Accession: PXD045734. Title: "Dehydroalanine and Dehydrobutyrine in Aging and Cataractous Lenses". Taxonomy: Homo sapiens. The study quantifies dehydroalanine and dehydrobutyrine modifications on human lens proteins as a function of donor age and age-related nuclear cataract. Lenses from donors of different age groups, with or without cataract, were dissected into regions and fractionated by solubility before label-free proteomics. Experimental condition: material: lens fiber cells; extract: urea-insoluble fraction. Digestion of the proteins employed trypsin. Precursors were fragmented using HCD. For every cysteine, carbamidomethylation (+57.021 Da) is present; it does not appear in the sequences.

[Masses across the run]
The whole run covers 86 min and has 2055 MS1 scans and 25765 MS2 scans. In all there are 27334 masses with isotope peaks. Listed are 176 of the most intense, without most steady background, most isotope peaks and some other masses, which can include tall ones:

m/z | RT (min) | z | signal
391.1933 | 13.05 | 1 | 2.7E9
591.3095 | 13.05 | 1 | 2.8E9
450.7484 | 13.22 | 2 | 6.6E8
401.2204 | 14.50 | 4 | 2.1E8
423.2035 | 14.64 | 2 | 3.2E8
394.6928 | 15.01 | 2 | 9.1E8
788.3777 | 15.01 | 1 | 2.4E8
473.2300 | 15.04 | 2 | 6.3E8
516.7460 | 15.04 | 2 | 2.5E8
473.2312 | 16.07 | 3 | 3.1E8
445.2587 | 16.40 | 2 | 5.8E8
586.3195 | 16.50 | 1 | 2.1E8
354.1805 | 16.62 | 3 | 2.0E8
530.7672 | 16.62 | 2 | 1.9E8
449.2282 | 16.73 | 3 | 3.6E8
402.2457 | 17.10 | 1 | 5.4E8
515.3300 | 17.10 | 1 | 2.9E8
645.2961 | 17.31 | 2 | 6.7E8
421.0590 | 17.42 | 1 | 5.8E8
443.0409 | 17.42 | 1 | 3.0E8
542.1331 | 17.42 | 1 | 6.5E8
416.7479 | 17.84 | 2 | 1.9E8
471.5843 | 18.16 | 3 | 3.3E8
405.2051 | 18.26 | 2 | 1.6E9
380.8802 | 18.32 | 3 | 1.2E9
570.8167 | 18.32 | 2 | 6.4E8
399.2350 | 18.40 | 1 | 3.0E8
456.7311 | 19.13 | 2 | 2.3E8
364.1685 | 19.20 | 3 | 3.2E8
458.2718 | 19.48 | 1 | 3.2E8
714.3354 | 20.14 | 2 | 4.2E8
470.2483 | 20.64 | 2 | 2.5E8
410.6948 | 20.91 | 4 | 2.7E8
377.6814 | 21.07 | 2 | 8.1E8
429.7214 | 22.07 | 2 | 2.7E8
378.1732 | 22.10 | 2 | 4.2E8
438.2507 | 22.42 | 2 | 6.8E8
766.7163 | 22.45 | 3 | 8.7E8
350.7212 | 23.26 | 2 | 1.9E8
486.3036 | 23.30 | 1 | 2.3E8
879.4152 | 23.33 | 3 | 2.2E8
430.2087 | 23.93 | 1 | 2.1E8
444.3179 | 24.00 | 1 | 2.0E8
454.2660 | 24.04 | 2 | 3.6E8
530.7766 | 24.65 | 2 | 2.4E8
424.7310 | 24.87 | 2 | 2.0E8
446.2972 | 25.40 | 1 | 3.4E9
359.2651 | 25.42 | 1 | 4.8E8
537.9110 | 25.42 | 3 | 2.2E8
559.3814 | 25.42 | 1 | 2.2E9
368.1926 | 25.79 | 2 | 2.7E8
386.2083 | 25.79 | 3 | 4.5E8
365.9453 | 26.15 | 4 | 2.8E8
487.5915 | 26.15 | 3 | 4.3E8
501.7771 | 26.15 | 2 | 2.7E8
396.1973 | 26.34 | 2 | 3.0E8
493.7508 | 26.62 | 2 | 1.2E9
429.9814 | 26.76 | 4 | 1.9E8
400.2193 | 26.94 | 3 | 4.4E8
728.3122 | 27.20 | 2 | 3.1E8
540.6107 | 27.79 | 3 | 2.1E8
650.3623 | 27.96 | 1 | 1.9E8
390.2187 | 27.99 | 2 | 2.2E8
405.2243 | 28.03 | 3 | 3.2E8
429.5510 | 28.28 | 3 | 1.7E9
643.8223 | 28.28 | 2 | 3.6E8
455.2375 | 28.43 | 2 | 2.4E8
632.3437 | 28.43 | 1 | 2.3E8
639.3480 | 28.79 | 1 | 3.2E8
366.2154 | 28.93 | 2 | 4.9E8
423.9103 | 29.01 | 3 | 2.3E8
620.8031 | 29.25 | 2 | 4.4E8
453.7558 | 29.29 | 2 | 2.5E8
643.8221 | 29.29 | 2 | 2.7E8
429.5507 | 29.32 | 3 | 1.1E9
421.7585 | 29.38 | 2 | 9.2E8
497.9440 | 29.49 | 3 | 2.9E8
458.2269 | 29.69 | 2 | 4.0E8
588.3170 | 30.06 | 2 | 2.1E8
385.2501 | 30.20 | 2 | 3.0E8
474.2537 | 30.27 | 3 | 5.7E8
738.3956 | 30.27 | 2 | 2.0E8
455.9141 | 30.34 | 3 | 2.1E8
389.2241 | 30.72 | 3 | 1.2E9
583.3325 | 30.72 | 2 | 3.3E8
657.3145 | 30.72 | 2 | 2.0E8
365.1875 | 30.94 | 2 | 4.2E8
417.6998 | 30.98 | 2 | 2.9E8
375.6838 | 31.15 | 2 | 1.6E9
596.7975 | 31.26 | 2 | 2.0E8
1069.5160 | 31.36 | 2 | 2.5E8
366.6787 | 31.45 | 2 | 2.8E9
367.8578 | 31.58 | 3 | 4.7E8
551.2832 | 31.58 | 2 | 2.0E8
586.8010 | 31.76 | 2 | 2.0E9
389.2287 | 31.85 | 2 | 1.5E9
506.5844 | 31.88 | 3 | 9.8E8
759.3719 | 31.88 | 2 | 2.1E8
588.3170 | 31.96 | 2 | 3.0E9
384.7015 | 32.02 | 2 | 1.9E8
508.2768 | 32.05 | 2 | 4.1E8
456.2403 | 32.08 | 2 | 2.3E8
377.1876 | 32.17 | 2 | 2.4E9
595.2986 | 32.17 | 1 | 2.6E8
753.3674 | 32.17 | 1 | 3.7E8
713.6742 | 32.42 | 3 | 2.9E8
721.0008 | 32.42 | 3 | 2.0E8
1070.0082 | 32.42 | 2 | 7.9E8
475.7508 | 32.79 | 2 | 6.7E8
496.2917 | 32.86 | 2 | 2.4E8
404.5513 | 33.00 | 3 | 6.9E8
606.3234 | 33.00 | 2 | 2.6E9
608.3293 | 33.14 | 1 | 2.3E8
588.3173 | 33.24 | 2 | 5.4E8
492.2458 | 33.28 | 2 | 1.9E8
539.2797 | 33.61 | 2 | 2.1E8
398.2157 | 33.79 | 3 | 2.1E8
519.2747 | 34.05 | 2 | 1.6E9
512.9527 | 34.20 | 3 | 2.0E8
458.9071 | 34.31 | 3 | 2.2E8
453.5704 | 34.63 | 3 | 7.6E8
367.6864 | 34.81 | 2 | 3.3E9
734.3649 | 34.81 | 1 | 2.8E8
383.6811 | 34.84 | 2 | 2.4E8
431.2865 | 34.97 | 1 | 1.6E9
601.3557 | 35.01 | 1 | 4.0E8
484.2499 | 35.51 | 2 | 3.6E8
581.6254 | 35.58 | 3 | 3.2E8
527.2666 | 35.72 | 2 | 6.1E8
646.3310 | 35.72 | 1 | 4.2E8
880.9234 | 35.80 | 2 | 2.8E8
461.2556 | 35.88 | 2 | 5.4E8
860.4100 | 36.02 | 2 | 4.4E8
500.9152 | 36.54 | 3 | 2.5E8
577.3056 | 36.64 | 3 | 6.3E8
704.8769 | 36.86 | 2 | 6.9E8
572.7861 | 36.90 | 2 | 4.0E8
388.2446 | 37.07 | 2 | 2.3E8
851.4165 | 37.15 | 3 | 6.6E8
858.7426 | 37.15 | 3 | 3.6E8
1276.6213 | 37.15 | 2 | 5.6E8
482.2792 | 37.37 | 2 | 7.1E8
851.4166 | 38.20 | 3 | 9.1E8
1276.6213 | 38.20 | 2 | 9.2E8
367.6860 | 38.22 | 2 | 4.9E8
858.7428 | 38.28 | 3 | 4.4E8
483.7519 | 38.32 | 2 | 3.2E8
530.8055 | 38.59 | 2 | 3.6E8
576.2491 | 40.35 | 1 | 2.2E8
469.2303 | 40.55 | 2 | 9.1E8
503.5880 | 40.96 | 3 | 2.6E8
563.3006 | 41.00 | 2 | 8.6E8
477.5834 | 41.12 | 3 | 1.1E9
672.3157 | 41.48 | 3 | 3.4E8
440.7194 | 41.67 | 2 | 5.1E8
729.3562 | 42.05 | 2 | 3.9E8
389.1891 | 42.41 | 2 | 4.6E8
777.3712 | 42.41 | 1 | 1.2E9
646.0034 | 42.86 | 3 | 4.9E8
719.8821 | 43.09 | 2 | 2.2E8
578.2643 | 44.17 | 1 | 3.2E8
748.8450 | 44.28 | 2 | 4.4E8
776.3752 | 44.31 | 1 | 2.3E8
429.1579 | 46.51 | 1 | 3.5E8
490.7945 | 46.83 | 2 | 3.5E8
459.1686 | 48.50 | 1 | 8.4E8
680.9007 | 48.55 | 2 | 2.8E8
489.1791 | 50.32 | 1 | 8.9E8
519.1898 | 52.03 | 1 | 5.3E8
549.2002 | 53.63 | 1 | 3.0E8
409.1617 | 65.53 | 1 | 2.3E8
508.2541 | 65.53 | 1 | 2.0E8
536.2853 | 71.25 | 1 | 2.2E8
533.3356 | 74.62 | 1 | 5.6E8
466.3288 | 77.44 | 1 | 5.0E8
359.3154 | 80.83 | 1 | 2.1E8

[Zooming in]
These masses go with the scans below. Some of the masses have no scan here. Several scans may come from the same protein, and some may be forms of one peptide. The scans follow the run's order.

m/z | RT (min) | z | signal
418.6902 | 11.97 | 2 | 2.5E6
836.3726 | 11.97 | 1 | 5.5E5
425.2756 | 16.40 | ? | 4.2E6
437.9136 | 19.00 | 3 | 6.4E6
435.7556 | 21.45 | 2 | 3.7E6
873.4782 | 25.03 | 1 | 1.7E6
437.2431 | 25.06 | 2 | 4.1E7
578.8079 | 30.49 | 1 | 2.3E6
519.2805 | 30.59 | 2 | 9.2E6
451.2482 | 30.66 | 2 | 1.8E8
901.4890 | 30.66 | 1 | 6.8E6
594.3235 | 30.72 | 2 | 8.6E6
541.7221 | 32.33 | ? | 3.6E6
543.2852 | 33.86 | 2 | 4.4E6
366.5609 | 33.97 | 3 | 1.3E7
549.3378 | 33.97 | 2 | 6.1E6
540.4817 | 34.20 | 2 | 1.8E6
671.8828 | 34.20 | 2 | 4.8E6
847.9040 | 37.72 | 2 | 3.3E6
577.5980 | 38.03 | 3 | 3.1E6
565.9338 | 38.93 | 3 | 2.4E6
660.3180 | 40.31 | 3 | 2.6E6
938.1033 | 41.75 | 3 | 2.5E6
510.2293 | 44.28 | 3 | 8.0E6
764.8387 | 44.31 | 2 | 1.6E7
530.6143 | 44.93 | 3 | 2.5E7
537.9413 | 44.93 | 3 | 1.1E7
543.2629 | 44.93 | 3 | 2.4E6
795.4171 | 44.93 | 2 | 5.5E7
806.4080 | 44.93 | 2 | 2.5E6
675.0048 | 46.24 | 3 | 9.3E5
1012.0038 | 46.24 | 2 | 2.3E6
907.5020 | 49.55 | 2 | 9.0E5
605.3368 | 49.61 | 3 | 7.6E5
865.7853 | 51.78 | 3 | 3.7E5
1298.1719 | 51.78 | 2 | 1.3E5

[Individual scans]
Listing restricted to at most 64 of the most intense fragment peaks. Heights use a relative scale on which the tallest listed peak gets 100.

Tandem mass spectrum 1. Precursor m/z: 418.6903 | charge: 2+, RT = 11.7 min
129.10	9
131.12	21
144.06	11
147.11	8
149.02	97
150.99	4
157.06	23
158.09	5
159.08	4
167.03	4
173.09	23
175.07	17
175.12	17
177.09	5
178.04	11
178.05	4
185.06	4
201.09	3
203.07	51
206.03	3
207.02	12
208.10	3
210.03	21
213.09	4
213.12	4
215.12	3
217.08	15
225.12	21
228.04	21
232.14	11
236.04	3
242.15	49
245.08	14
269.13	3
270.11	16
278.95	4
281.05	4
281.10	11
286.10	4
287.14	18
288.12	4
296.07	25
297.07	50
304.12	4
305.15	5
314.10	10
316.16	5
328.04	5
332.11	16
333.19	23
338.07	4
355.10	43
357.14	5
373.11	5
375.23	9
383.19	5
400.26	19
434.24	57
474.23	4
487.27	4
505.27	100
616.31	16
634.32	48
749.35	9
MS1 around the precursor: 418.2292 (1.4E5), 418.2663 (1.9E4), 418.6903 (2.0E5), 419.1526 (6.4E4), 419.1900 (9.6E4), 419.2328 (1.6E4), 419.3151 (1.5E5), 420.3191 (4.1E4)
Peptide: SN(deam)EATTGR (prob. 0.99)
Protein: Limbic system-associated membrane protein (LSAMP, Q13449)
Peaks accounted for: 158.09 -> y(1)-NH3; 175.07 -> a(2); 175.12 -> y(1); 185.06 -> b(2)-H2O; 203.07 -> b(2); 215.12 -> y(2)-NH3; 232.14 -> y(2); 304.12 -> a(3); 314.10 -> b(3)-H2O; 316.16 -> y(3)-NH3; 332.11 -> b(3); 333.19 -> y(3); 434.24 -> y(4); 487.27 -> y(5)-H2O; 505.27 -> y(5); 616.31 -> y(6)-H2O; 634.32 -> y(6); 749.35 -> y(7)

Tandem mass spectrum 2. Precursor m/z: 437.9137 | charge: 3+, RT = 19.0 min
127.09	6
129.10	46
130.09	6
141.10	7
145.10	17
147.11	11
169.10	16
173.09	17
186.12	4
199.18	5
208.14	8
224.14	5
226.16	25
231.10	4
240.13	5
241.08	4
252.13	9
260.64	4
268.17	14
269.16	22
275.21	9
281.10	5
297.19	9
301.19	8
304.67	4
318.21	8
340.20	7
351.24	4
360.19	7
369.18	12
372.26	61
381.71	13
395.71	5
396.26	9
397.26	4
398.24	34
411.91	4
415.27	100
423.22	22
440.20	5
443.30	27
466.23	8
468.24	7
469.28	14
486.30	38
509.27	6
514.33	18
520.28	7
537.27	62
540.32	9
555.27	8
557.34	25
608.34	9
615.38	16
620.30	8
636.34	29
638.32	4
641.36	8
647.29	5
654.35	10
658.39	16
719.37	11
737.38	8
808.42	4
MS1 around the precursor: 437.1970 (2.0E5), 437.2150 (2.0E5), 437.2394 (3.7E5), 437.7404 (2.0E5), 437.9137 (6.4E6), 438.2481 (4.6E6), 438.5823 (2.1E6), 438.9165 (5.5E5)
Peptide: EEKPAVTAAPK(carb)K (prob. 0.90)
Protein: Alpha-crystallin B chain (CRYAB, P02511)
Peaks accounted for: 129.10 -> y(1)-H2O; 130.09 -> y(1)-NH3; 141.10 -> internal-PA-CO; 145.10 -> internal-TA-CO; 147.11 -> y(1); 169.10 -> internal-PA; 173.09 -> internal-TA; 208.14 -> y(3)²⁺; 226.16 -> internal-KP; 231.10 -> a(2); 240.13 -> internal-AAP; 241.08 -> b(2)-H2O; 268.17 -> internal-PAV; 269.16 -> internal-PK(carb); 297.19 -> internal-KPA; 301.19 -> y(2)-NH3; 318.21 -> y(2); 340.20 -> internal-APK(carb); 369.18 -> b(3)-H2O; 396.26 -> internal-KPAV; 397.26 -> y(3)-H2O; 398.24 -> y(3)-NH3; 415.27 -> y(3); 466.23 -> b(4)-H2O; 469.28 -> y(4)-NH3; 486.30 -> y(4); 537.27 -> b(5)-H2O; 540.32 -> y(5)-NH3; 555.27 -> b(5); 557.34 -> y(5); 636.34 -> b(6)-H2O; 641.36 -> y(6)-NH3; 654.35 -> b(6); 658.39 -> y(6); 737.38 -> b(7)-H2O; 808.42 -> b(8)-H2O

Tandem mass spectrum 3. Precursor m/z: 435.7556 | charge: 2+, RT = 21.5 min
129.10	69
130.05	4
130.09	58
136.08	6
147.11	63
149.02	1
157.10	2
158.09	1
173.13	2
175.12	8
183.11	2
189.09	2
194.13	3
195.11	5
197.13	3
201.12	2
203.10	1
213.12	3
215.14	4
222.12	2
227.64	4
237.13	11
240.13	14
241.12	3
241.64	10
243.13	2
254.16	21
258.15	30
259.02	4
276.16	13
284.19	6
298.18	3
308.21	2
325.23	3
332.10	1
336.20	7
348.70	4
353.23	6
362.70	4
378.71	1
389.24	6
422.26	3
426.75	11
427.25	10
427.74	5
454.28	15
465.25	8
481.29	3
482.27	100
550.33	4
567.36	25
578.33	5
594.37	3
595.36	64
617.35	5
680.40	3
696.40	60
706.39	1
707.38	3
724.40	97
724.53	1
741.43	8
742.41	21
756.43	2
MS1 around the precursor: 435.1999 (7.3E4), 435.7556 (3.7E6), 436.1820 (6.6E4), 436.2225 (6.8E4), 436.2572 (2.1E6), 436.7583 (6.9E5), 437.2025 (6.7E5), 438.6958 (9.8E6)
Peptide: PRVELEK (prob. 0.95)
Protein: Limbic system-associated membrane protein (LSAMP, Q13449)
Peaks accounted for: 129.10 -> y(1)-H2O; 130.09 -> y(1)-NH3; 147.11 -> y(1); 215.14 -> internal-EL-CO; 237.13 -> b(2)-NH3; 241.64 -> b(4)²⁺; 243.13 -> internal-EL; 254.16 -> b(2); 258.15 -> y(2)-H2O; 276.16 -> y(2); 298.18 -> b(5)²⁺; 325.23 -> a(3); 336.20 -> b(3)-NH3; 353.23 -> b(3); 362.70 -> b(6)²⁺; 378.71 -> y(6)-NH3²⁺; 389.24 -> y(3); 426.75 -> prec-H2O²⁺; 454.28 -> a(4); 465.25 -> b(4)-NH3; 482.27 -> b(4); 567.36 -> a(5); 578.33 -> b(5)-NH3; 595.36 -> b(5); 617.35 -> y(5); 696.40 -> a(6); 706.39 -> b(6)-H2O; 707.38 -> b(6)-NH3; 724.40 -> b(6); 756.43 -> y(6)-NH3

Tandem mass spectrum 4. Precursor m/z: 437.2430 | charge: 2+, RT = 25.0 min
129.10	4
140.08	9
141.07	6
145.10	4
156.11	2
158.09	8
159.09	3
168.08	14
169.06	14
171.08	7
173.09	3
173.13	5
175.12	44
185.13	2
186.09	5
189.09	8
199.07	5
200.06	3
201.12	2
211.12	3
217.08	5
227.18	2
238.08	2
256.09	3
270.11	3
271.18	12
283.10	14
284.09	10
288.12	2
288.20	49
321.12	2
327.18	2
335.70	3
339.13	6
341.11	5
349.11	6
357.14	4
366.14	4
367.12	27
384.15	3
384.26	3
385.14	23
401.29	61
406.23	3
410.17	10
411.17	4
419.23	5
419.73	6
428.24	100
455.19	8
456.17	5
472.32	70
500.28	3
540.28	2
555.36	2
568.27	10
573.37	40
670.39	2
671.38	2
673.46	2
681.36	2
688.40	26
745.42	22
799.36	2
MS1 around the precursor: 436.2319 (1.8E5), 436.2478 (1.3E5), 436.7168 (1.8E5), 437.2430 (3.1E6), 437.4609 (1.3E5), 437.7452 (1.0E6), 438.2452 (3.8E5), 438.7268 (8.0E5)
Peptide: QGDTAILR (prob. 0.99)
Protein: Limbic system-associated membrane protein (LSAMP, Q13449)
Peaks accounted for: 145.10 -> internal-TA-CO; 158.09 -> a(2); 168.08 -> b(2)-H2O; 169.06 -> b(2)-NH3; 173.09 -> internal-TA; 175.12 -> y(1); 185.13 -> internal-AI; 186.09 -> b(2); 189.09 -> internal-DT-CO; 199.07 -> internal-DT-H2O; 217.08 -> internal-DT; 227.18 -> internal-IL; 270.11 -> internal-DTA-H2O; 271.18 -> y(2)-NH3; 283.10 -> b(3)-H2O; 284.09 -> b(3)-NH3; 288.12 -> internal-DTA; 288.20 -> y(2); 335.70 -> y(6)-H2O²⁺; 384.15 -> b(4)-H2O; 384.26 -> y(3)-NH3; 385.14 -> b(4)-NH3; 401.29 -> y(3); 428.24 -> prec-H2O²⁺; 455.19 -> b(5)-H2O; 456.17 -> b(5)-NH3; 472.32 -> y(4); 555.36 -> y(5)-H2O; 568.27 -> b(6)-H2O; 573.37 -> y(5); 670.39 -> y(6)-H2O; 681.36 -> b(7)-H2O; 688.40 -> y(6); 745.42 -> y(7)

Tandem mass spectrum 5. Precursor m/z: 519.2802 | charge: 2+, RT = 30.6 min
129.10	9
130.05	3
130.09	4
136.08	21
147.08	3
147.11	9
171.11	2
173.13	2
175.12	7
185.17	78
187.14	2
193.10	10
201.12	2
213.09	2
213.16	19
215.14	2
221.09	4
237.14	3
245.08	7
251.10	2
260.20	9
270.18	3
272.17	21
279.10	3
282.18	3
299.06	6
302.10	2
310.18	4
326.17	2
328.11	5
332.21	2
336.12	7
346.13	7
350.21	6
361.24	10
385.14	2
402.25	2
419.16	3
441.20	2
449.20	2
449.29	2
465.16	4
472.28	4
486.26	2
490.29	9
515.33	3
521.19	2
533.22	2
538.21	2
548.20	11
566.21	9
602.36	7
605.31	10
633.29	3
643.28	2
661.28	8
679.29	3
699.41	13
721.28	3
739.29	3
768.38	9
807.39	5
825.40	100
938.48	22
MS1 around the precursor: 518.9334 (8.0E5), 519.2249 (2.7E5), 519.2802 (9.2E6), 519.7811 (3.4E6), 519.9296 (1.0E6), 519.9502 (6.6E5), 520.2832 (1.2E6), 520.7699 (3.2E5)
Peptide: VLGYDETIK (prob. 0.99)
Protein: Isoform 6 of PALM2-AKAP2 fusion protein (PALM2AKAP2, Q9Y2D5-8) (or a close relative)
Peaks accounted for: 129.10 -> y(1)-H2O; 130.09 -> y(1)-NH3; 136.08 -> imm(Y); 147.11 -> y(1); 171.11 -> internal-LG; 185.17 -> a(2); 187.14 -> internal-TI-CO; 193.10 -> internal-GY-CO; 213.16 -> b(2); 215.14 -> internal-TI; 221.09 -> internal-GY; 245.08 -> internal-DE; 251.10 -> internal-YD-CO; 260.20 -> y(2); 270.18 -> b(3); 279.10 -> internal-YD; 328.11 -> internal-DET-H2O; 336.12 -> internal-GYD; 346.13 -> internal-DET; 361.24 -> y(3); 449.20 -> internal-LGYD; 465.16 -> internal-GYDE; 472.28 -> y(4)-H2O; 490.29 -> y(4); 605.31 -> y(5); 768.38 -> y(6); 807.39 -> y(7)-H2O; 825.40 -> y(7); 938.48 -> y(8)

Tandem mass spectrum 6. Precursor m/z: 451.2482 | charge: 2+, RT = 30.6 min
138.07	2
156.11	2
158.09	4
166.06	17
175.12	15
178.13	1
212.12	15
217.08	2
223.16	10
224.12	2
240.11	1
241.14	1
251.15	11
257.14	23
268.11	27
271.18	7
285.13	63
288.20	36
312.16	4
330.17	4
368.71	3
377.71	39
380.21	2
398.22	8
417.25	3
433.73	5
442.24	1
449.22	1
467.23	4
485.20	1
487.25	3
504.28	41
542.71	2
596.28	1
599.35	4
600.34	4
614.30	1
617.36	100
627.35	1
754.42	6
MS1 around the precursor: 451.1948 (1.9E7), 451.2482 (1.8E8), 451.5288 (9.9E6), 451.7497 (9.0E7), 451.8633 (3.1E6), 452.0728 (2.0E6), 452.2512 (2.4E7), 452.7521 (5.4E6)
Peptide: FHLSEIR (prob. 0.99)
Protein: Gamma-crystallin C (CRYGC, P07315)
Peaks accounted for: 158.09 -> y(1)-NH3; 175.12 -> y(1); 217.08 -> internal-SE; 223.16 -> internal-HL-CO; 251.15 -> internal-HL; 257.14 -> a(2); 271.18 -> y(2)-NH3; 285.13 -> b(2); 288.20 -> y(2); 312.16 -> internal-LSE-H2O; 330.17 -> internal-LSE; 368.71 -> y(6)-H2O²⁺; 377.71 -> y(6)²⁺; 380.21 -> b(3)-H2O; 398.22 -> b(3); 417.25 -> y(3); 442.24 -> prec-H2O²⁺; 467.23 -> internal-HLSE; 487.25 -> y(4)-NH3; 504.28 -> y(4); 596.28 -> b(5)-H2O; 599.35 -> y(5)-H2O; 600.34 -> y(5)-NH3; 614.30 -> b(5); 617.36 -> y(5); 754.42 -> y(6)

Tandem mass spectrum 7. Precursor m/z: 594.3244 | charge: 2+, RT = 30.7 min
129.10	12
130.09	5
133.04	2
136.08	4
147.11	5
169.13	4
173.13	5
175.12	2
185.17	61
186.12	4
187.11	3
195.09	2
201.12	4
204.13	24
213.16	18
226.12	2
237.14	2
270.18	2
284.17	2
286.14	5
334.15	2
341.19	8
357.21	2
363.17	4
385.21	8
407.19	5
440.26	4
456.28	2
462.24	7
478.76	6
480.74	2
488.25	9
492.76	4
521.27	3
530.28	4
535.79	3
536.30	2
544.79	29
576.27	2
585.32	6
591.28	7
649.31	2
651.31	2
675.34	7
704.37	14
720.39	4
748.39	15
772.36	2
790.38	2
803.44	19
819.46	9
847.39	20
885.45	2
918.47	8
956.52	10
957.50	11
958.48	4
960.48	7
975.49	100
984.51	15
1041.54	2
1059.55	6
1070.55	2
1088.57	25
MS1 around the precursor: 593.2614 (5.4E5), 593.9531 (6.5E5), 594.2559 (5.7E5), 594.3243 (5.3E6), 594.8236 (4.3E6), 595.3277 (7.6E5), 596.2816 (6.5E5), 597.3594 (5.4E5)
Peptide: unassigned

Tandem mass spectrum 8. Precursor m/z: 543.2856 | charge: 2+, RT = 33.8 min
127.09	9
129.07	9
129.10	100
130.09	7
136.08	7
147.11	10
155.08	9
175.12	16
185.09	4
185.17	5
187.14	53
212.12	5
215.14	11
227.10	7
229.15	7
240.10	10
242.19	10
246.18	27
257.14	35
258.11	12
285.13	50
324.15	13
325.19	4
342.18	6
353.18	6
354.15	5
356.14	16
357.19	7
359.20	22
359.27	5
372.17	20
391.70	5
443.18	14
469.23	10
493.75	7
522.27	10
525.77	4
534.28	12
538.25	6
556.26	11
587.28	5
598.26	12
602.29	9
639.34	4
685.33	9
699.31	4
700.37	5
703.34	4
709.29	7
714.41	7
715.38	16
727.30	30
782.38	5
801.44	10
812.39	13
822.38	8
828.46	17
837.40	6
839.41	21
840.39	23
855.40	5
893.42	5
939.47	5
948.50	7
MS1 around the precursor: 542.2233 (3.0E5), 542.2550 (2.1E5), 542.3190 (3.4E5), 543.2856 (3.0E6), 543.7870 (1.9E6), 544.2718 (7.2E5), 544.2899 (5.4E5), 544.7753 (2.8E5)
Peptide: HFSPEELKV (prob. 0.99)
Protein: Alpha-crystallin B chain (CRYAB, P02511)
Peaks accounted for: 229.15 -> y(2)-NH3; 246.18 -> y(2); 257.14 -> a(2); 285.13 -> b(2); 354.15 -> b(3)-H2O; 356.14 -> internal-PEE; 359.27 -> y(3); 372.17 -> b(3); 443.18 -> internal-SPEE; 469.23 -> internal-PEEL; 534.28 -> prec-H2O²⁺; 598.26 -> b(5); 699.31 -> a(6); 709.29 -> b(6)-H2O; 714.41 -> y(6); 727.30 -> b(6); 801.44 -> y(7); 812.39 -> a(7); 822.38 -> b(7)-H2O; 840.39 -> b(7); 948.50 -> y(8)

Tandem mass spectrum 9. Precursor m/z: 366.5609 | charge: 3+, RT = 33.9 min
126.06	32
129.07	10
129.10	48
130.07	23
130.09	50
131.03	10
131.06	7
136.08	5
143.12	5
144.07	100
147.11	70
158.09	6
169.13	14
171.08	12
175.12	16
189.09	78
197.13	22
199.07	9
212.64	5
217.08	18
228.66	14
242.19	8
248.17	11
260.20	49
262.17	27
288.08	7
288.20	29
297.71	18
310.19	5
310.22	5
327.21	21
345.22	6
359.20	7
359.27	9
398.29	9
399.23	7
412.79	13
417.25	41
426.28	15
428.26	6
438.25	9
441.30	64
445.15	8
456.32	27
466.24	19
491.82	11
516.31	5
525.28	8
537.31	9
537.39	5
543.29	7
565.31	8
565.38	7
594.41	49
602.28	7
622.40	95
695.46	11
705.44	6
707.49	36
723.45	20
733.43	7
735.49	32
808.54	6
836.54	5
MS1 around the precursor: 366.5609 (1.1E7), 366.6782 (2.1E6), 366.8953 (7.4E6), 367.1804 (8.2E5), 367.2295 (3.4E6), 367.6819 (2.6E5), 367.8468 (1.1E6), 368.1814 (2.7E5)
Peptide: DTGLRVPVIK (prob. 0.99)
Protein: Lens epithelial cell protein LEP503 (LENEP, Q9Y5L5)
Peaks accounted for: 129.10 -> y(1)-H2O; 130.09 -> y(1)-NH3; 147.11 -> y(1); 189.09 -> a(2); 199.07 -> b(2)-H2O; 217.08 -> b(2); 228.66 -> y(4)²⁺; 242.19 -> y(2)-H2O; 260.20 -> y(2); 327.21 -> internal-GLR; 359.27 -> y(3); 412.79 -> y(7)²⁺; 426.28 -> internal-GLRV; 428.26 -> internal-TGLR; 441.30 -> y(8)²⁺; 456.32 -> y(4); 491.82 -> y(9)²⁺; 525.28 -> b(5)-H2O; 543.29 -> b(5)

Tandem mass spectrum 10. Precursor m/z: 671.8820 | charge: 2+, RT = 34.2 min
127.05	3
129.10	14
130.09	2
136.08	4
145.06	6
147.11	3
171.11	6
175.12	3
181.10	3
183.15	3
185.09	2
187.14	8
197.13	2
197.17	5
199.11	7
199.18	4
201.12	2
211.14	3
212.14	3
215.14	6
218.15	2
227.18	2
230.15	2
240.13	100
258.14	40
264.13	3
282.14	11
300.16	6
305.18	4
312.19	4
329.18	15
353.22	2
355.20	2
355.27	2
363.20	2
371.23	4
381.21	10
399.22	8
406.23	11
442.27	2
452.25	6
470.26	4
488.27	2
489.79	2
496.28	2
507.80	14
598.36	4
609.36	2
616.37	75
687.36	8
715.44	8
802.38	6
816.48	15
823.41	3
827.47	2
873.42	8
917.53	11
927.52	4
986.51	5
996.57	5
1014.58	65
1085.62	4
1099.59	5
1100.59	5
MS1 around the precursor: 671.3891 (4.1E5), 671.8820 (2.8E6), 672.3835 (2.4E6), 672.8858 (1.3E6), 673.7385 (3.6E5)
Peptide: none found

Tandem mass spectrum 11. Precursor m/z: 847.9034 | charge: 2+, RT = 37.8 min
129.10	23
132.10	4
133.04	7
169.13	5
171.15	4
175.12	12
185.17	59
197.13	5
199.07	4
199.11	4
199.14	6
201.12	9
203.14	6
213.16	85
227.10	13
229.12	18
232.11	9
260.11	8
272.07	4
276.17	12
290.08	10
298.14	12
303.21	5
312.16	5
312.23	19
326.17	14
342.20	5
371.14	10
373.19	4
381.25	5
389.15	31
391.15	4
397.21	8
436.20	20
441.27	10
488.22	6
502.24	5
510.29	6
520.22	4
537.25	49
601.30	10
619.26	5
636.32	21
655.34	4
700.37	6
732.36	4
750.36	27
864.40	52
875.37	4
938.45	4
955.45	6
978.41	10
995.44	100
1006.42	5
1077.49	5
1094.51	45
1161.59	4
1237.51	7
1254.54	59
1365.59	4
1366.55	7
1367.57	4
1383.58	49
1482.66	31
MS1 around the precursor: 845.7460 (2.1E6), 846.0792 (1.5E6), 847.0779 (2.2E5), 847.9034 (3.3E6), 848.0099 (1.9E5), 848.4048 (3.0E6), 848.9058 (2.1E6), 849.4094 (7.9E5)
Peptide: LVVECVMNNVTCTR (prob. 0.99)
Protein: Fatty acid-binding protein 5 (FABP5, Q01469)
Peaks accounted for: 133.04 -> imm(C(cam)); 171.15 -> internal-VV-CO; 175.12 -> y(1); 185.17 -> a(2); 199.14 -> internal-VV; 201.12 -> internal-VT; 213.16 -> b(2); 229.12 -> internal-VE; 232.11 -> internal-CV-CO; 260.11 -> internal-CV; 272.07 -> internal-EC-H2O; 276.17 -> y(2); 290.08 -> internal-EC; 312.23 -> b(3); 371.14 -> internal-VEC-H2O; 389.15 -> internal-VEC; 391.15 -> internal-CVM; 436.20 -> y(3); 441.27 -> b(4); 488.22 -> internal-VVEC; 520.22 -> y(4)-NH3; 537.25 -> y(4); 601.30 -> b(5); 619.26 -> y(10)-NH3²⁺; 636.32 -> y(5); 700.37 -> b(6); 750.36 -> y(6); 864.40 -> y(7); 978.41 -> y(8)-NH3; 995.44 -> y(8); 1094.51 -> y(9); 1237.51 -> y(10)-NH3; 1254.54 -> y(10); 1366.55 -> y(11)-NH3; 1383.58 -> y(11); 1482.66 -> y(12)

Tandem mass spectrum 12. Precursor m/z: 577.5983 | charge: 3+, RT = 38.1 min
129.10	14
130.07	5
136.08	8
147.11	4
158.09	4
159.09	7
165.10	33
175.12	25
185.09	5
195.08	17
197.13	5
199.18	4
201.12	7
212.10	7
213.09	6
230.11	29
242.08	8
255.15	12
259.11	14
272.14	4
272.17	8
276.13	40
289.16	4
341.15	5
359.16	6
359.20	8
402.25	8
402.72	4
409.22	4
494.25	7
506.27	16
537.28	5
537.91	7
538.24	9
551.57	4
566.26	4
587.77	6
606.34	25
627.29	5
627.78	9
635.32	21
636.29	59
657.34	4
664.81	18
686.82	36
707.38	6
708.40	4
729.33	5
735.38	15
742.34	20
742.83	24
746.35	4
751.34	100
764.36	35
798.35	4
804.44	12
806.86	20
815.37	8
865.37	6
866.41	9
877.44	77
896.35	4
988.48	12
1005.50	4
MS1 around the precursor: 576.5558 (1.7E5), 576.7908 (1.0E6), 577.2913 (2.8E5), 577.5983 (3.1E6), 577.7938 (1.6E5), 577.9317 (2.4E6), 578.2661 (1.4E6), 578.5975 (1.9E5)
Peptide: no peptide assigned

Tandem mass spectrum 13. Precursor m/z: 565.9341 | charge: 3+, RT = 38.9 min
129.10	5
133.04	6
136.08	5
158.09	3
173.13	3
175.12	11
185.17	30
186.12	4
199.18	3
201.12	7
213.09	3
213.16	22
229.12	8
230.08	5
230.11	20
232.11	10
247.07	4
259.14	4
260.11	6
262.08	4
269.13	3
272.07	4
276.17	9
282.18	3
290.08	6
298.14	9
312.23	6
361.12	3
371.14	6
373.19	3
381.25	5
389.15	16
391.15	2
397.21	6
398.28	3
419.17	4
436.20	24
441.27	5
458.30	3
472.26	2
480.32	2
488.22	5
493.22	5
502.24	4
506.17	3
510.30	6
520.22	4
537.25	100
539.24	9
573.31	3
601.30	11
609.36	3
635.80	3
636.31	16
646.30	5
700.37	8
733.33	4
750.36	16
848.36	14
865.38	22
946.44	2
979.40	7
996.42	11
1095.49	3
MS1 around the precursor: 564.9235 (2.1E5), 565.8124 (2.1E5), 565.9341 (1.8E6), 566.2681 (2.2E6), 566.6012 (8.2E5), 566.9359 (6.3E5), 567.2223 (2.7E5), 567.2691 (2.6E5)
Compared with scan 11, this peptide measures about 0.99 Da heavier. Shared peaks include scan 11's b(5), b(6), y(1), y(2), y(3), y(4), y(5) and y(6). Moved by the same mass: that scan's y(7) to 865.38, y(8) to 996.42, y(9) to 1095.49.
Peptide: LVVECVMN(deam)NVTCTR (prob. 0.99)
Protein: Fatty acid-binding protein 5 (FABP5, Q01469)
Peaks accounted for: 133.04 -> imm(C(cam)); 158.09 -> y(1)-NH3; 173.13 -> internal-VT-CO; 175.12 -> y(1); 185.17 -> a(2); 201.12 -> internal-VT; 213.16 -> b(2); 229.12 -> internal-VE; 230.08 -> internal-N(deam)N; 232.11 -> internal-CV-CO; 247.07 -> internal-MN(deam); 259.14 -> y(2)-NH3; 260.11 -> internal-CV; 262.08 -> internal-TC; 269.13 -> y(4)²⁺; 272.07 -> internal-EC-H2O; 276.17 -> y(2); 290.08 -> internal-EC; 312.23 -> b(3); 361.12 -> internal-MN(deam)N; 371.14 -> internal-VEC-H2O; 389.15 -> internal-VEC; 391.15 -> internal-CVM; 419.17 -> y(3)-NH3; 436.20 -> y(3); 441.27 -> b(4); 488.22 -> internal-VVEC; 520.22 -> y(4)-NH3; 537.25 -> y(4); 539.24 -> y(9)-H2O²⁺; 573.31 -> a(5); 601.30 -> b(5); 636.31 -> y(5); 700.37 -> b(6); 733.33 -> y(6)-NH3; 750.36 -> y(6); 848.36 -> y(7)-NH3; 865.38 -> y(7); 946.44 -> b(8); 979.40 -> y(8)-NH3; 996.42 -> y(8); 1095.49 -> y(9)

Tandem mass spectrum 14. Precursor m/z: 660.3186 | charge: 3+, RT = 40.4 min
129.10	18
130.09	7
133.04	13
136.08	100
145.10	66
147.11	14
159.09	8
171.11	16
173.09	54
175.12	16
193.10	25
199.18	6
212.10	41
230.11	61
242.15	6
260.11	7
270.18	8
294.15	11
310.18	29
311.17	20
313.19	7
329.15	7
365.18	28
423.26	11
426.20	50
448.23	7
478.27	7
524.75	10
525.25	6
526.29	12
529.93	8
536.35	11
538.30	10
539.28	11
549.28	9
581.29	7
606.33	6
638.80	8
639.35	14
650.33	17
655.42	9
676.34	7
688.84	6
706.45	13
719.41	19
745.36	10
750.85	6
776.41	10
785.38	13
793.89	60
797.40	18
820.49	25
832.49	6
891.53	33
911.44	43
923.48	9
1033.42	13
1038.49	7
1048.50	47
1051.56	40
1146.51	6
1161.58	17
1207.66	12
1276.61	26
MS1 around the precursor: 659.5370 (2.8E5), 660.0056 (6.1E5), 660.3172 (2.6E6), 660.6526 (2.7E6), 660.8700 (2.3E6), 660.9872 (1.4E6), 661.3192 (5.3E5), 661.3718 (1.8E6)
Peptide: TAGYPNVN(deam)IHNFTTSWR (prob. 0.98)
Protein: Spectrin beta chain, non-erythrocytic 1 (SPTBN1, Q01082)
Peaks accounted for: 136.08 -> imm(Y); 145.10 -> a(2); 159.09 -> imm(W); 173.09 -> b(2); 175.12 -> y(1); 212.10 -> b(3)-H2O; 230.11 -> b(3); 311.17 -> internal-PNV; 329.15 -> internal-NVN(deam); 426.20 -> internal-PNVN(deam); 448.23 -> y(3); 524.75 -> y(8)²⁺; 539.28 -> internal-PNVN(deam)I; 549.28 -> y(4); 581.29 -> y(9)²⁺; 638.80 -> y(10)²⁺; 650.33 -> y(5); 676.34 -> internal-PNVN(deam)IH; 745.36 -> y(12)²⁺; 785.38 -> y(13)-NH3²⁺; 793.89 -> y(13)²⁺; 797.40 -> y(6); 911.44 -> y(7); 1048.50 -> y(8); 1161.58 -> y(9); 1276.61 -> y(10)

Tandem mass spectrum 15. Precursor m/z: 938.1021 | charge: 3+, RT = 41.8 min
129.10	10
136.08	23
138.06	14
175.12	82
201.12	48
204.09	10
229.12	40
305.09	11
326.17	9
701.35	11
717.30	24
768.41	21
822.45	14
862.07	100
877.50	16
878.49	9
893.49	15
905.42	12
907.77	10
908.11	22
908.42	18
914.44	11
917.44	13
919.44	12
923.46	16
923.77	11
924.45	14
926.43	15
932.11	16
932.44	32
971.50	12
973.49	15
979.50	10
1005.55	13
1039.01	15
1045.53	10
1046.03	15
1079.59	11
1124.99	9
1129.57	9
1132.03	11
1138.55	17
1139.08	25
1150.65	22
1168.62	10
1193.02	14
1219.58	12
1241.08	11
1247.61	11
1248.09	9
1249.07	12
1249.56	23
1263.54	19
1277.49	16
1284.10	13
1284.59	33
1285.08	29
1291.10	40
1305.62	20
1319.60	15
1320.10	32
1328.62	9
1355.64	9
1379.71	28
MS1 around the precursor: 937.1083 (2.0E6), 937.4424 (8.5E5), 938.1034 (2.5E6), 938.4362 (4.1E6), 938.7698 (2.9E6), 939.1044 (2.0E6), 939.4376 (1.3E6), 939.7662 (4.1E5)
Peptide: unidentified

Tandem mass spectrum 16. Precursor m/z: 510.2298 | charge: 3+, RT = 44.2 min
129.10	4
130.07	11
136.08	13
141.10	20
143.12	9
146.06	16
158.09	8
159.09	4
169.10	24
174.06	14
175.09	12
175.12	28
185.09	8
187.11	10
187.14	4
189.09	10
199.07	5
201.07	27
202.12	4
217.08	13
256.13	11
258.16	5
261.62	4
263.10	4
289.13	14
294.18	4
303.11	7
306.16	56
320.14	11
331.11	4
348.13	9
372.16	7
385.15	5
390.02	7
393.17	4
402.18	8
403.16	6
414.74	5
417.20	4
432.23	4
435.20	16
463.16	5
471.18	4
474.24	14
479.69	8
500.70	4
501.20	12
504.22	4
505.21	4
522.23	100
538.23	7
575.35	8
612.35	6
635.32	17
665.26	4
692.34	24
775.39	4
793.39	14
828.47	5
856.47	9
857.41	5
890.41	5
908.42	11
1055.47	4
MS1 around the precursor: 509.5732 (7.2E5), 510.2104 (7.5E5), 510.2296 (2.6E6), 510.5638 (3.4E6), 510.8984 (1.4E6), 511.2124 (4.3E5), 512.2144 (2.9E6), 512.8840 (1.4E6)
Peptide: APSW(diox)FDTGLSEMR (prob. 0.90)
Protein: Alpha-crystallin B chain (CRYAB, P02511)
Peaks accounted for: 141.10 -> a(2); 158.09 -> y(1)-NH3; 159.09 -> imm(W); 169.10 -> b(2); 175.12 -> y(1); 185.09 -> internal-PS; 189.09 -> internal-DT-CO; 199.07 -> internal-DT-H2O; 217.08 -> internal-DT; 256.13 -> b(3); 261.62 -> y(4)²⁺; 263.10 -> internal-FD; 289.13 -> y(2)-NH3; 306.16 -> y(2); 385.15 -> internal-PSW(diox)-H2O; 403.16 -> internal-PSW(diox); 417.20 -> y(3)-H2O; 435.20 -> y(3); 504.22 -> prec-H2O³⁺; 505.21 -> y(4)-NH3; 522.23 -> y(4); 635.32 -> y(5); 665.26 -> internal-PSW(diox)FD; 692.34 -> y(6); 793.39 -> y(7); 890.41 -> y(8)-H2O; 908.42 -> y(8)

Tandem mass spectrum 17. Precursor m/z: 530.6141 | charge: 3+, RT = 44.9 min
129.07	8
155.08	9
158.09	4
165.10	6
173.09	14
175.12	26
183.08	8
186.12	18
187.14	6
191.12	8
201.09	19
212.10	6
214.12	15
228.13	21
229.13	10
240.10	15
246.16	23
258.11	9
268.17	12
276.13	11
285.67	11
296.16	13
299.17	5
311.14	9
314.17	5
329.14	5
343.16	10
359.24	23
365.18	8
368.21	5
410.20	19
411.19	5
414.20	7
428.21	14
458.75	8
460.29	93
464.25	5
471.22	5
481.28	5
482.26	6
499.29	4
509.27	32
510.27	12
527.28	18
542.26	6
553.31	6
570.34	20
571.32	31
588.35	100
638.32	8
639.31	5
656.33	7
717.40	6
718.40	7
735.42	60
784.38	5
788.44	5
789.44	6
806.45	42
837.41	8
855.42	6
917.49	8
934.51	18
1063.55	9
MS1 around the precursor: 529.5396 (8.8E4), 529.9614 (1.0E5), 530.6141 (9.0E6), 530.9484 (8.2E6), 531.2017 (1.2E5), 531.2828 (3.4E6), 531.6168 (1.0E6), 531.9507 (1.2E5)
Peptide: EAINVEQAFQTIAR (prob. 0.99)
Protein: Ras-related protein Rab-7a (RAB7A, P51149)
Peaks accounted for: 158.09 -> y(1)-NH3; 173.09 -> a(2); 175.12 -> y(1); 183.08 -> b(2)-H2O; 186.12 -> internal-NV-CO; 201.09 -> b(2); 214.12 -> internal-NV; 228.13 -> internal-IN; 240.10 -> internal-EQ-H2O; 246.16 -> y(2); 258.11 -> internal-EQ; 276.13 -> internal-FQ; 285.67 -> y(5)-H2O²⁺; 296.16 -> b(3)-H2O; 299.17 -> internal-AIN; 314.17 -> b(3); 343.16 -> internal-NVE; 359.24 -> y(3); 368.21 -> y(6)²⁺; 410.20 -> b(4)-H2O; 411.19 -> b(4)-NH3; 428.21 -> b(4); 458.75 -> y(8)-H2O²⁺; 460.29 -> y(4); 471.22 -> internal-NVEQ; 499.29 -> a(5); 509.27 -> b(5)-H2O; 527.28 -> b(5); 570.34 -> y(5)-H2O; 571.32 -> y(5)-NH3; 588.35 -> y(5); 638.32 -> b(6)-H2O; 656.33 -> b(6); 717.40 -> y(6)-H2O; 735.42 -> y(6); 784.38 -> b(7); 788.44 -> y(7)-H2O; 806.45 -> y(7); 837.41 -> b(8)-H2O; 855.42 -> b(8); 917.49 -> y(8)-NH3; 934.51 -> y(8); 1063.55 -> y(9)

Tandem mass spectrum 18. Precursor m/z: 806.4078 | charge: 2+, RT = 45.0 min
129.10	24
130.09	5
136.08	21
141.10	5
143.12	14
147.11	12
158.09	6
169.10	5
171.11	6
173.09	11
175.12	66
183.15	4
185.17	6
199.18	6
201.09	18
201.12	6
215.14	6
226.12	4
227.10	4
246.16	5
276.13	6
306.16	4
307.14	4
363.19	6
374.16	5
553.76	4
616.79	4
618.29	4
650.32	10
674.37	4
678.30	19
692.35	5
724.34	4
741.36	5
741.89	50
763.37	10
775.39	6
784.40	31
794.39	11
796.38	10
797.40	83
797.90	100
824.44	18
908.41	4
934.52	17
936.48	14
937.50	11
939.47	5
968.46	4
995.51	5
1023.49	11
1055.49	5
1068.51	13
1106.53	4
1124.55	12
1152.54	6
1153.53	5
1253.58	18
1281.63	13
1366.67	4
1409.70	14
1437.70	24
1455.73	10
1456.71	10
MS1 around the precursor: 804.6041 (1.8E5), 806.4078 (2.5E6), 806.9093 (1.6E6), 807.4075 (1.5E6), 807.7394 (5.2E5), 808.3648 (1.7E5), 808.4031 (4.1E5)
Relative to scan 17, this peptide measures about 21.98 Da heavier. The peaks in common include scan 17's b(2), y(1), y(2) and y(8). Moved by the same mass: that scan's b(6) to 678.30.
Peptide: EAINVEQAFQTIAR with a sodium ion in place of a proton (+21.982 Da) (unlocalised) (prob. 0.90)
Protein: Ras-related protein Rab-7a (RAB7A, P51149)
Peaks accounted for: 158.09 -> y(1)-NH3; 173.09 -> a(2); 175.12 -> y(1); 201.09 -> b(2); 215.14 -> internal-TI; 246.16 -> y(2); 276.13 -> internal-FQ; 678.30 -> b(6); 741.89 -> y(13)²⁺; 797.40 -> prec-H2O²⁺; 797.90 -> prec-NH3²⁺; 934.52 -> y(8); 1068.51 -> y(9)-NH3; 1152.54 -> b(10); 1253.58 -> b(11); 1281.63 -> y(11)-NH3; 1366.67 -> b(12); 1409.70 -> a(13); 1437.70 -> b(13)

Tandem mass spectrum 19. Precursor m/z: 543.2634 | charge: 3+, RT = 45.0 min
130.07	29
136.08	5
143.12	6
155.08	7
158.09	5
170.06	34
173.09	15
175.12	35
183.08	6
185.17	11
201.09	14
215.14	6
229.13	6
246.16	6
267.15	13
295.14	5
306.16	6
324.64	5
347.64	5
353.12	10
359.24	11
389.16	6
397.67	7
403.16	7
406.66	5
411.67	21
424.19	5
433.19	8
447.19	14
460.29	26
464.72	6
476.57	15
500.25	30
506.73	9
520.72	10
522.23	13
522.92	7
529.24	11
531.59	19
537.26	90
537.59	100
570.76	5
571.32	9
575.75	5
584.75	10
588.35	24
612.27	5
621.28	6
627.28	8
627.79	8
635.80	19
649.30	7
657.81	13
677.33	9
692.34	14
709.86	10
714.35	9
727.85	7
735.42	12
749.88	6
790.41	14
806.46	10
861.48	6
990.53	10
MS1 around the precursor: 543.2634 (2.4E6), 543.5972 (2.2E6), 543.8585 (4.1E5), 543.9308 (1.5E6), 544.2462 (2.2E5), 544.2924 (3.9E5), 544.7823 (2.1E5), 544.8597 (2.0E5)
Against scan 17, the neutral mass is about 37.95 Da heavier. Recurring here: scan 17's b(2), y(1), y(2), y(3), y(4), y(5), y(6) and y(7).
Peptide: EAINVEQAFQTIAR and a calcium ion in place of two protons (+37.947 Da), position not fixed by the fragments (prob. 0.90)
Protein: Ras-related protein Rab-7a (RAB7A, P51149)
Peaks accounted for: 158.09 -> y(1)-NH3; 173.09 -> a(2); 175.12 -> y(1); 183.08 -> b(2)-H2O; 201.09 -> b(2); 215.14 -> internal-TI; 229.13 -> y(2)-NH3; 246.16 -> y(2); 359.24 -> y(3); 460.29 -> y(4); 476.57 -> y(12)³⁺; 500.25 -> y(13)³⁺; 537.26 -> prec-H2O³⁺; 537.59 -> prec-NH3³⁺; 571.32 -> y(5)-NH3; 588.35 -> y(5); 649.30 -> y(11)-NH3²⁺; 657.81 -> y(11)²⁺; 714.35 -> y(12)²⁺; 735.42 -> y(6); 749.88 -> y(13)²⁺; 806.46 -> y(7)

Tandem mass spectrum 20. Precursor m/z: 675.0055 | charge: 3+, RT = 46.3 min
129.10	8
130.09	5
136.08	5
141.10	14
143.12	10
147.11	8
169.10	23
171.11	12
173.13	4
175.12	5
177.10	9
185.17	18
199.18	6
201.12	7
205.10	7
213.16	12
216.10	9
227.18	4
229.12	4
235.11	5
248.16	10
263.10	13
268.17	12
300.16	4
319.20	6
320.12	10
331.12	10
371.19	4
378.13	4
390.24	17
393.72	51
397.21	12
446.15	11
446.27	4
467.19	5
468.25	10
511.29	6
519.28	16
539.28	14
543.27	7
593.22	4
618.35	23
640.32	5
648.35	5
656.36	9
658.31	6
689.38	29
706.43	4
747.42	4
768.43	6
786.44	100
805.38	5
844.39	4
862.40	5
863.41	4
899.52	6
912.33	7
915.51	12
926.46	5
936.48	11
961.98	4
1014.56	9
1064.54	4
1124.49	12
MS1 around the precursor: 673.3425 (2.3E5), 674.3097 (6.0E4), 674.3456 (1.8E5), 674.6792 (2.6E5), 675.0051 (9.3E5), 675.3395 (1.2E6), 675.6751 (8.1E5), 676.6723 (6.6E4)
Peptide: LVSQDN(deam)FGFDLPAVEAATK (prob. 0.85); LVSQ(deam)DNFGFDLPAVEAATK (prob. 0.10)
The doubt is over which residue is modified.
Protein: Spectrin beta chain, non-erythrocytic 1 (SPTBN1, Q01082)
Peaks accounted for under the best match: 129.10 -> y(1)-H2O; 130.09 -> y(1)-NH3; 141.10 -> internal-PA-CO; 143.12 -> internal-AV-CO; 147.11 -> y(1); 169.10 -> internal-PA; 171.11 -> internal-AV; 177.10 -> internal-FG-CO; 185.17 -> a(2); 201.12 -> internal-DL-CO; 205.10 -> internal-FG; 213.16 -> b(2); 216.10 -> internal-SQ; 229.12 -> internal-DL; 235.11 -> internal-N(deam)F-CO; 248.16 -> y(2); 263.10 -> internal-N(deam)F; 268.17 -> internal-PAV; 300.16 -> internal-AVE; 319.20 -> y(3); 320.12 -> internal-N(deam)FG; 331.12 -> internal-SQD; 371.19 -> internal-AVEA; 378.13 -> internal-DN(deam)F; 390.24 -> y(4); 393.72 -> y(8)²⁺; 397.21 -> internal-DLPA; 446.15 -> internal-SQDN(deam); 467.19 -> internal-N(deam)FGF; 468.25 -> internal-PAVEA; 519.28 -> y(5); 539.28 -> internal-PAVEAA; 543.27 -> b(5); 618.35 -> y(6); 658.31 -> b(6); 689.38 -> y(7); 768.43 -> y(8)-H2O; 786.44 -> y(8); 805.38 -> b(7); 844.39 -> b(8)-H2O; 862.40 -> b(8); 899.52 -> y(9); 1124.49 -> b(10)

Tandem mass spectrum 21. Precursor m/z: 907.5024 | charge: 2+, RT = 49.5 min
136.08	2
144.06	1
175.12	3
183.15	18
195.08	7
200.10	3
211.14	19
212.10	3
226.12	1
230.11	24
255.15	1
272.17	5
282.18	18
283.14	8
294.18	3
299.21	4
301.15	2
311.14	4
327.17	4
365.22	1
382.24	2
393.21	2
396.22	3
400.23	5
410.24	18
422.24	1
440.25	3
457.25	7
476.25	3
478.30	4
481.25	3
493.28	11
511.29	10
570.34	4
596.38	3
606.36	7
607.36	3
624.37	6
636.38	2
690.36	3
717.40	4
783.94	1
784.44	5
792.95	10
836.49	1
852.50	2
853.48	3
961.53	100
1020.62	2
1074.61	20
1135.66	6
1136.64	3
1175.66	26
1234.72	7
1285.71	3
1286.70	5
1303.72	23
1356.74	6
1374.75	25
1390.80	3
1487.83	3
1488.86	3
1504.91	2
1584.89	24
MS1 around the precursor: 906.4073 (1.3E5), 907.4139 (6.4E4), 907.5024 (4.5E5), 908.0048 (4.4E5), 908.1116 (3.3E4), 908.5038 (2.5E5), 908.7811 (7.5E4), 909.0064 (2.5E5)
Peptide: TQPLAQTLPFFLGGAPR (prob. 0.99)
Protein: Lens epithelial cell protein LEP503 (LENEP, Q9Y5L5)
Peaks accounted for: 175.12 -> y(1); 183.15 -> internal-PL-CO; 200.10 -> internal-AQ; 211.14 -> internal-PL; 212.10 -> b(2)-H2O; 226.12 -> internal-QP; 230.11 -> b(2); 255.15 -> y(2)-NH3; 272.17 -> y(2); 282.18 -> internal-PLA; 301.15 -> internal-AQT; 327.17 -> b(3); 400.23 -> y(4); 410.24 -> internal-QPLA; 422.24 -> b(4)-H2O; 440.25 -> b(4); 457.25 -> y(5); 493.28 -> b(5)-H2O; 511.29 -> b(5); 570.34 -> y(6); 624.37 -> internal-PLAQTL; 717.40 -> y(7); 783.94 -> y(15)-H2O²⁺; 792.95 -> y(15)²⁺; 853.48 -> b(8); 961.53 -> y(9); 1074.61 -> y(10); 1175.66 -> y(11); 1285.71 -> y(12)-H2O; 1303.72 -> y(12); 1356.74 -> y(13)-H2O; 1374.75 -> y(13); 1487.83 -> y(14); 1584.89 -> y(15)

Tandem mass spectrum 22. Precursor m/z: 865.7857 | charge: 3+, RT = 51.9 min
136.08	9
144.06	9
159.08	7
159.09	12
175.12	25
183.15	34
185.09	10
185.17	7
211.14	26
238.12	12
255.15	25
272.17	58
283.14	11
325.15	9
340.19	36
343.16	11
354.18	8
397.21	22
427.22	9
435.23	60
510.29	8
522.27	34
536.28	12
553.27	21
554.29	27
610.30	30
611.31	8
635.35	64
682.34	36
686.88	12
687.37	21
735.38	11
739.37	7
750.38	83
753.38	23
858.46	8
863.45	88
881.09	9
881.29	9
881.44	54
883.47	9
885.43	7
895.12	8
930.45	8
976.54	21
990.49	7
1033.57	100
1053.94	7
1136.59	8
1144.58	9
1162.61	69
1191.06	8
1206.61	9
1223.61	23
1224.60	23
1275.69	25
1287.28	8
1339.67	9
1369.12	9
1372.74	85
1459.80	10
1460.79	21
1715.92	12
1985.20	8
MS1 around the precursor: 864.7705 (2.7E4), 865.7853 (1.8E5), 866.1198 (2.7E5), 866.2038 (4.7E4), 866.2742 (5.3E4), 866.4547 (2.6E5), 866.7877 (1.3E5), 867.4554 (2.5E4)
Peptide: SALGPGAGAAQPSASPLEGLLDLSYPR (prob. 0.99)
Protein: CKLF-like MARVEL transmembrane domain-containing protein 7 (CMTM7, Q96FZ5)
Peaks accounted for: 136.08 -> imm(Y); 159.08 -> b(2); 175.12 -> y(1); 183.15 -> internal-PL-CO; 185.09 -> internal-PS; 211.14 -> internal-PL; 255.15 -> y(2)-NH3; 272.17 -> y(2); 283.14 -> internal-GPGA; 340.19 -> internal-PLE; 343.16 -> internal-PSAS; 397.21 -> internal-PLEG; 427.22 -> internal-SPLE; 435.23 -> y(3); 510.29 -> internal-PLEGL; 522.27 -> y(4); 536.28 -> b(7)-H2O; 554.29 -> b(7); 611.31 -> b(8); 635.35 -> y(5); 682.34 -> b(9); 686.88 -> y(12)²⁺; 735.38 -> b(10)-H2O; 750.38 -> y(6); 753.38 -> b(10); 863.45 -> y(7); 881.44 -> b(11); 976.54 -> y(8); 1033.57 -> y(9); 1136.59 -> b(14); 1144.58 -> y(10)-H2O; 1162.61 -> y(10); 1223.61 -> b(15); 1275.69 -> y(11); 1372.74 -> y(12); 1459.80 -> y(13)

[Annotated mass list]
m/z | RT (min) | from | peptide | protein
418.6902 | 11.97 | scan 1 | SN(deam)EATTGR | LSAMP
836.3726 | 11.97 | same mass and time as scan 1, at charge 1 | SN(deam)EATTGR | LSAMP
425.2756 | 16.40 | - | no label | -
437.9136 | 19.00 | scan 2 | EEKPAVTAAPK(carb)K | CRYAB
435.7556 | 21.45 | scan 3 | PRVELEK | LSAMP
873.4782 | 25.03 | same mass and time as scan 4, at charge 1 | QGDTAILR | LSAMP
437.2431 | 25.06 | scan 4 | QGDTAILR | LSAMP
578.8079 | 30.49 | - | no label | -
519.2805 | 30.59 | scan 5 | VLGYDETIK | PALM2AKAP2 (or a close relative)
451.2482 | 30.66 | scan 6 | FHLSEIR | CRYGC
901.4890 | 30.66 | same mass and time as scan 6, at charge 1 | FHLSEIR | CRYGC
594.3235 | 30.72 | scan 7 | no label | -
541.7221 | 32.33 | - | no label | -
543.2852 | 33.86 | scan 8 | HFSPEELKV | CRYAB
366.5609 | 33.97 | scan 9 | DTGLRVPVIK | LENEP
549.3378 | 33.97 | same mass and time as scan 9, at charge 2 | DTGLRVPVIK | LENEP
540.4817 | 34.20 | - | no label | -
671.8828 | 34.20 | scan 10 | no label | -
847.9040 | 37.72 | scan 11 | LVVECVMNNVTCTR | FABP5
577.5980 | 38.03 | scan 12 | no label | -
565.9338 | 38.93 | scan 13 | LVVECVMN(deam)NVTCTR | FABP5
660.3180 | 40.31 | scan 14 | TAGYPNVN(deam)IHNFTTSWR | SPTBN1
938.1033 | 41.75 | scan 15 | no label | -
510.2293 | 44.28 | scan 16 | APSW(diox)FDTGLSEMR | CRYAB
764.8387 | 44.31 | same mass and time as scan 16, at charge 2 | APSW(diox)FDTGLSEMR | CRYAB
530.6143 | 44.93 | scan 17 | EAINVEQAFQTIAR | RAB7A
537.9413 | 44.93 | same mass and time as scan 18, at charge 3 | EAINVEQAFQTIAR with a sodium ion in place of a proton (+21.982 Da); the site is not settled | RAB7A
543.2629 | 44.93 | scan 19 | EAINVEQAFQTIAR + a calcium ion in place of two protons (+37.947 Da) (site open) | RAB7A
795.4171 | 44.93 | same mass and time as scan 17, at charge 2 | EAINVEQAFQTIAR | RAB7A
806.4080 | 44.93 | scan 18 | EAINVEQAFQTIAR with a sodium ion in place of a proton (+21.982 Da); the site is not settled | RAB7A
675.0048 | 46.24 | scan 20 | LVSQDN(deam)FGFDLPAVEAATK (site uncertain) | SPTBN1
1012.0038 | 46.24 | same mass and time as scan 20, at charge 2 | LVSQDN(deam)FGFDLPAVEAATK (site uncertain) | SPTBN1
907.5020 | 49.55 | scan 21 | TQPLAQTLPFFLGGAPR | LENEP
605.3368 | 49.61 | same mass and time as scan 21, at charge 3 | TQPLAQTLPFFLGGAPR | LENEP
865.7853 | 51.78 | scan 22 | SALGPGAGAAQPSASPLEGLLDLSYPR | CMTM7
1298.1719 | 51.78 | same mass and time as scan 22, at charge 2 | SALGPGAGAAQPSASPLEGLLDLSYPR | CMTM7

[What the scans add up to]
- Scans 1, 3 and 4: 3 peptides of Limbic system-associated membrane protein (LSAMP, Q13449). These scans cover residues 45-52, 82-88 and 226-233 of its 338 residues.
- Scans 2, 8 and 16: 3 peptides of Alpha-crystallin B chain (CRYAB, P02511). These scans cover residues 57-69, 83-91 and 164-175 of its 175 residues.
- Scans 9 and 21: 2 peptides of Lens epithelial cell protein LEP503 (LENEP, Q9Y5L5). These scans cover residues 5-31 of its 61 residues.
- Scans 14 and 20: 2 peptides of Spectrin beta chain, non-erythrocytic 1 (SPTBN1, Q01082). These scans cover residues 187-203 and 444-462 of its 2364 residues.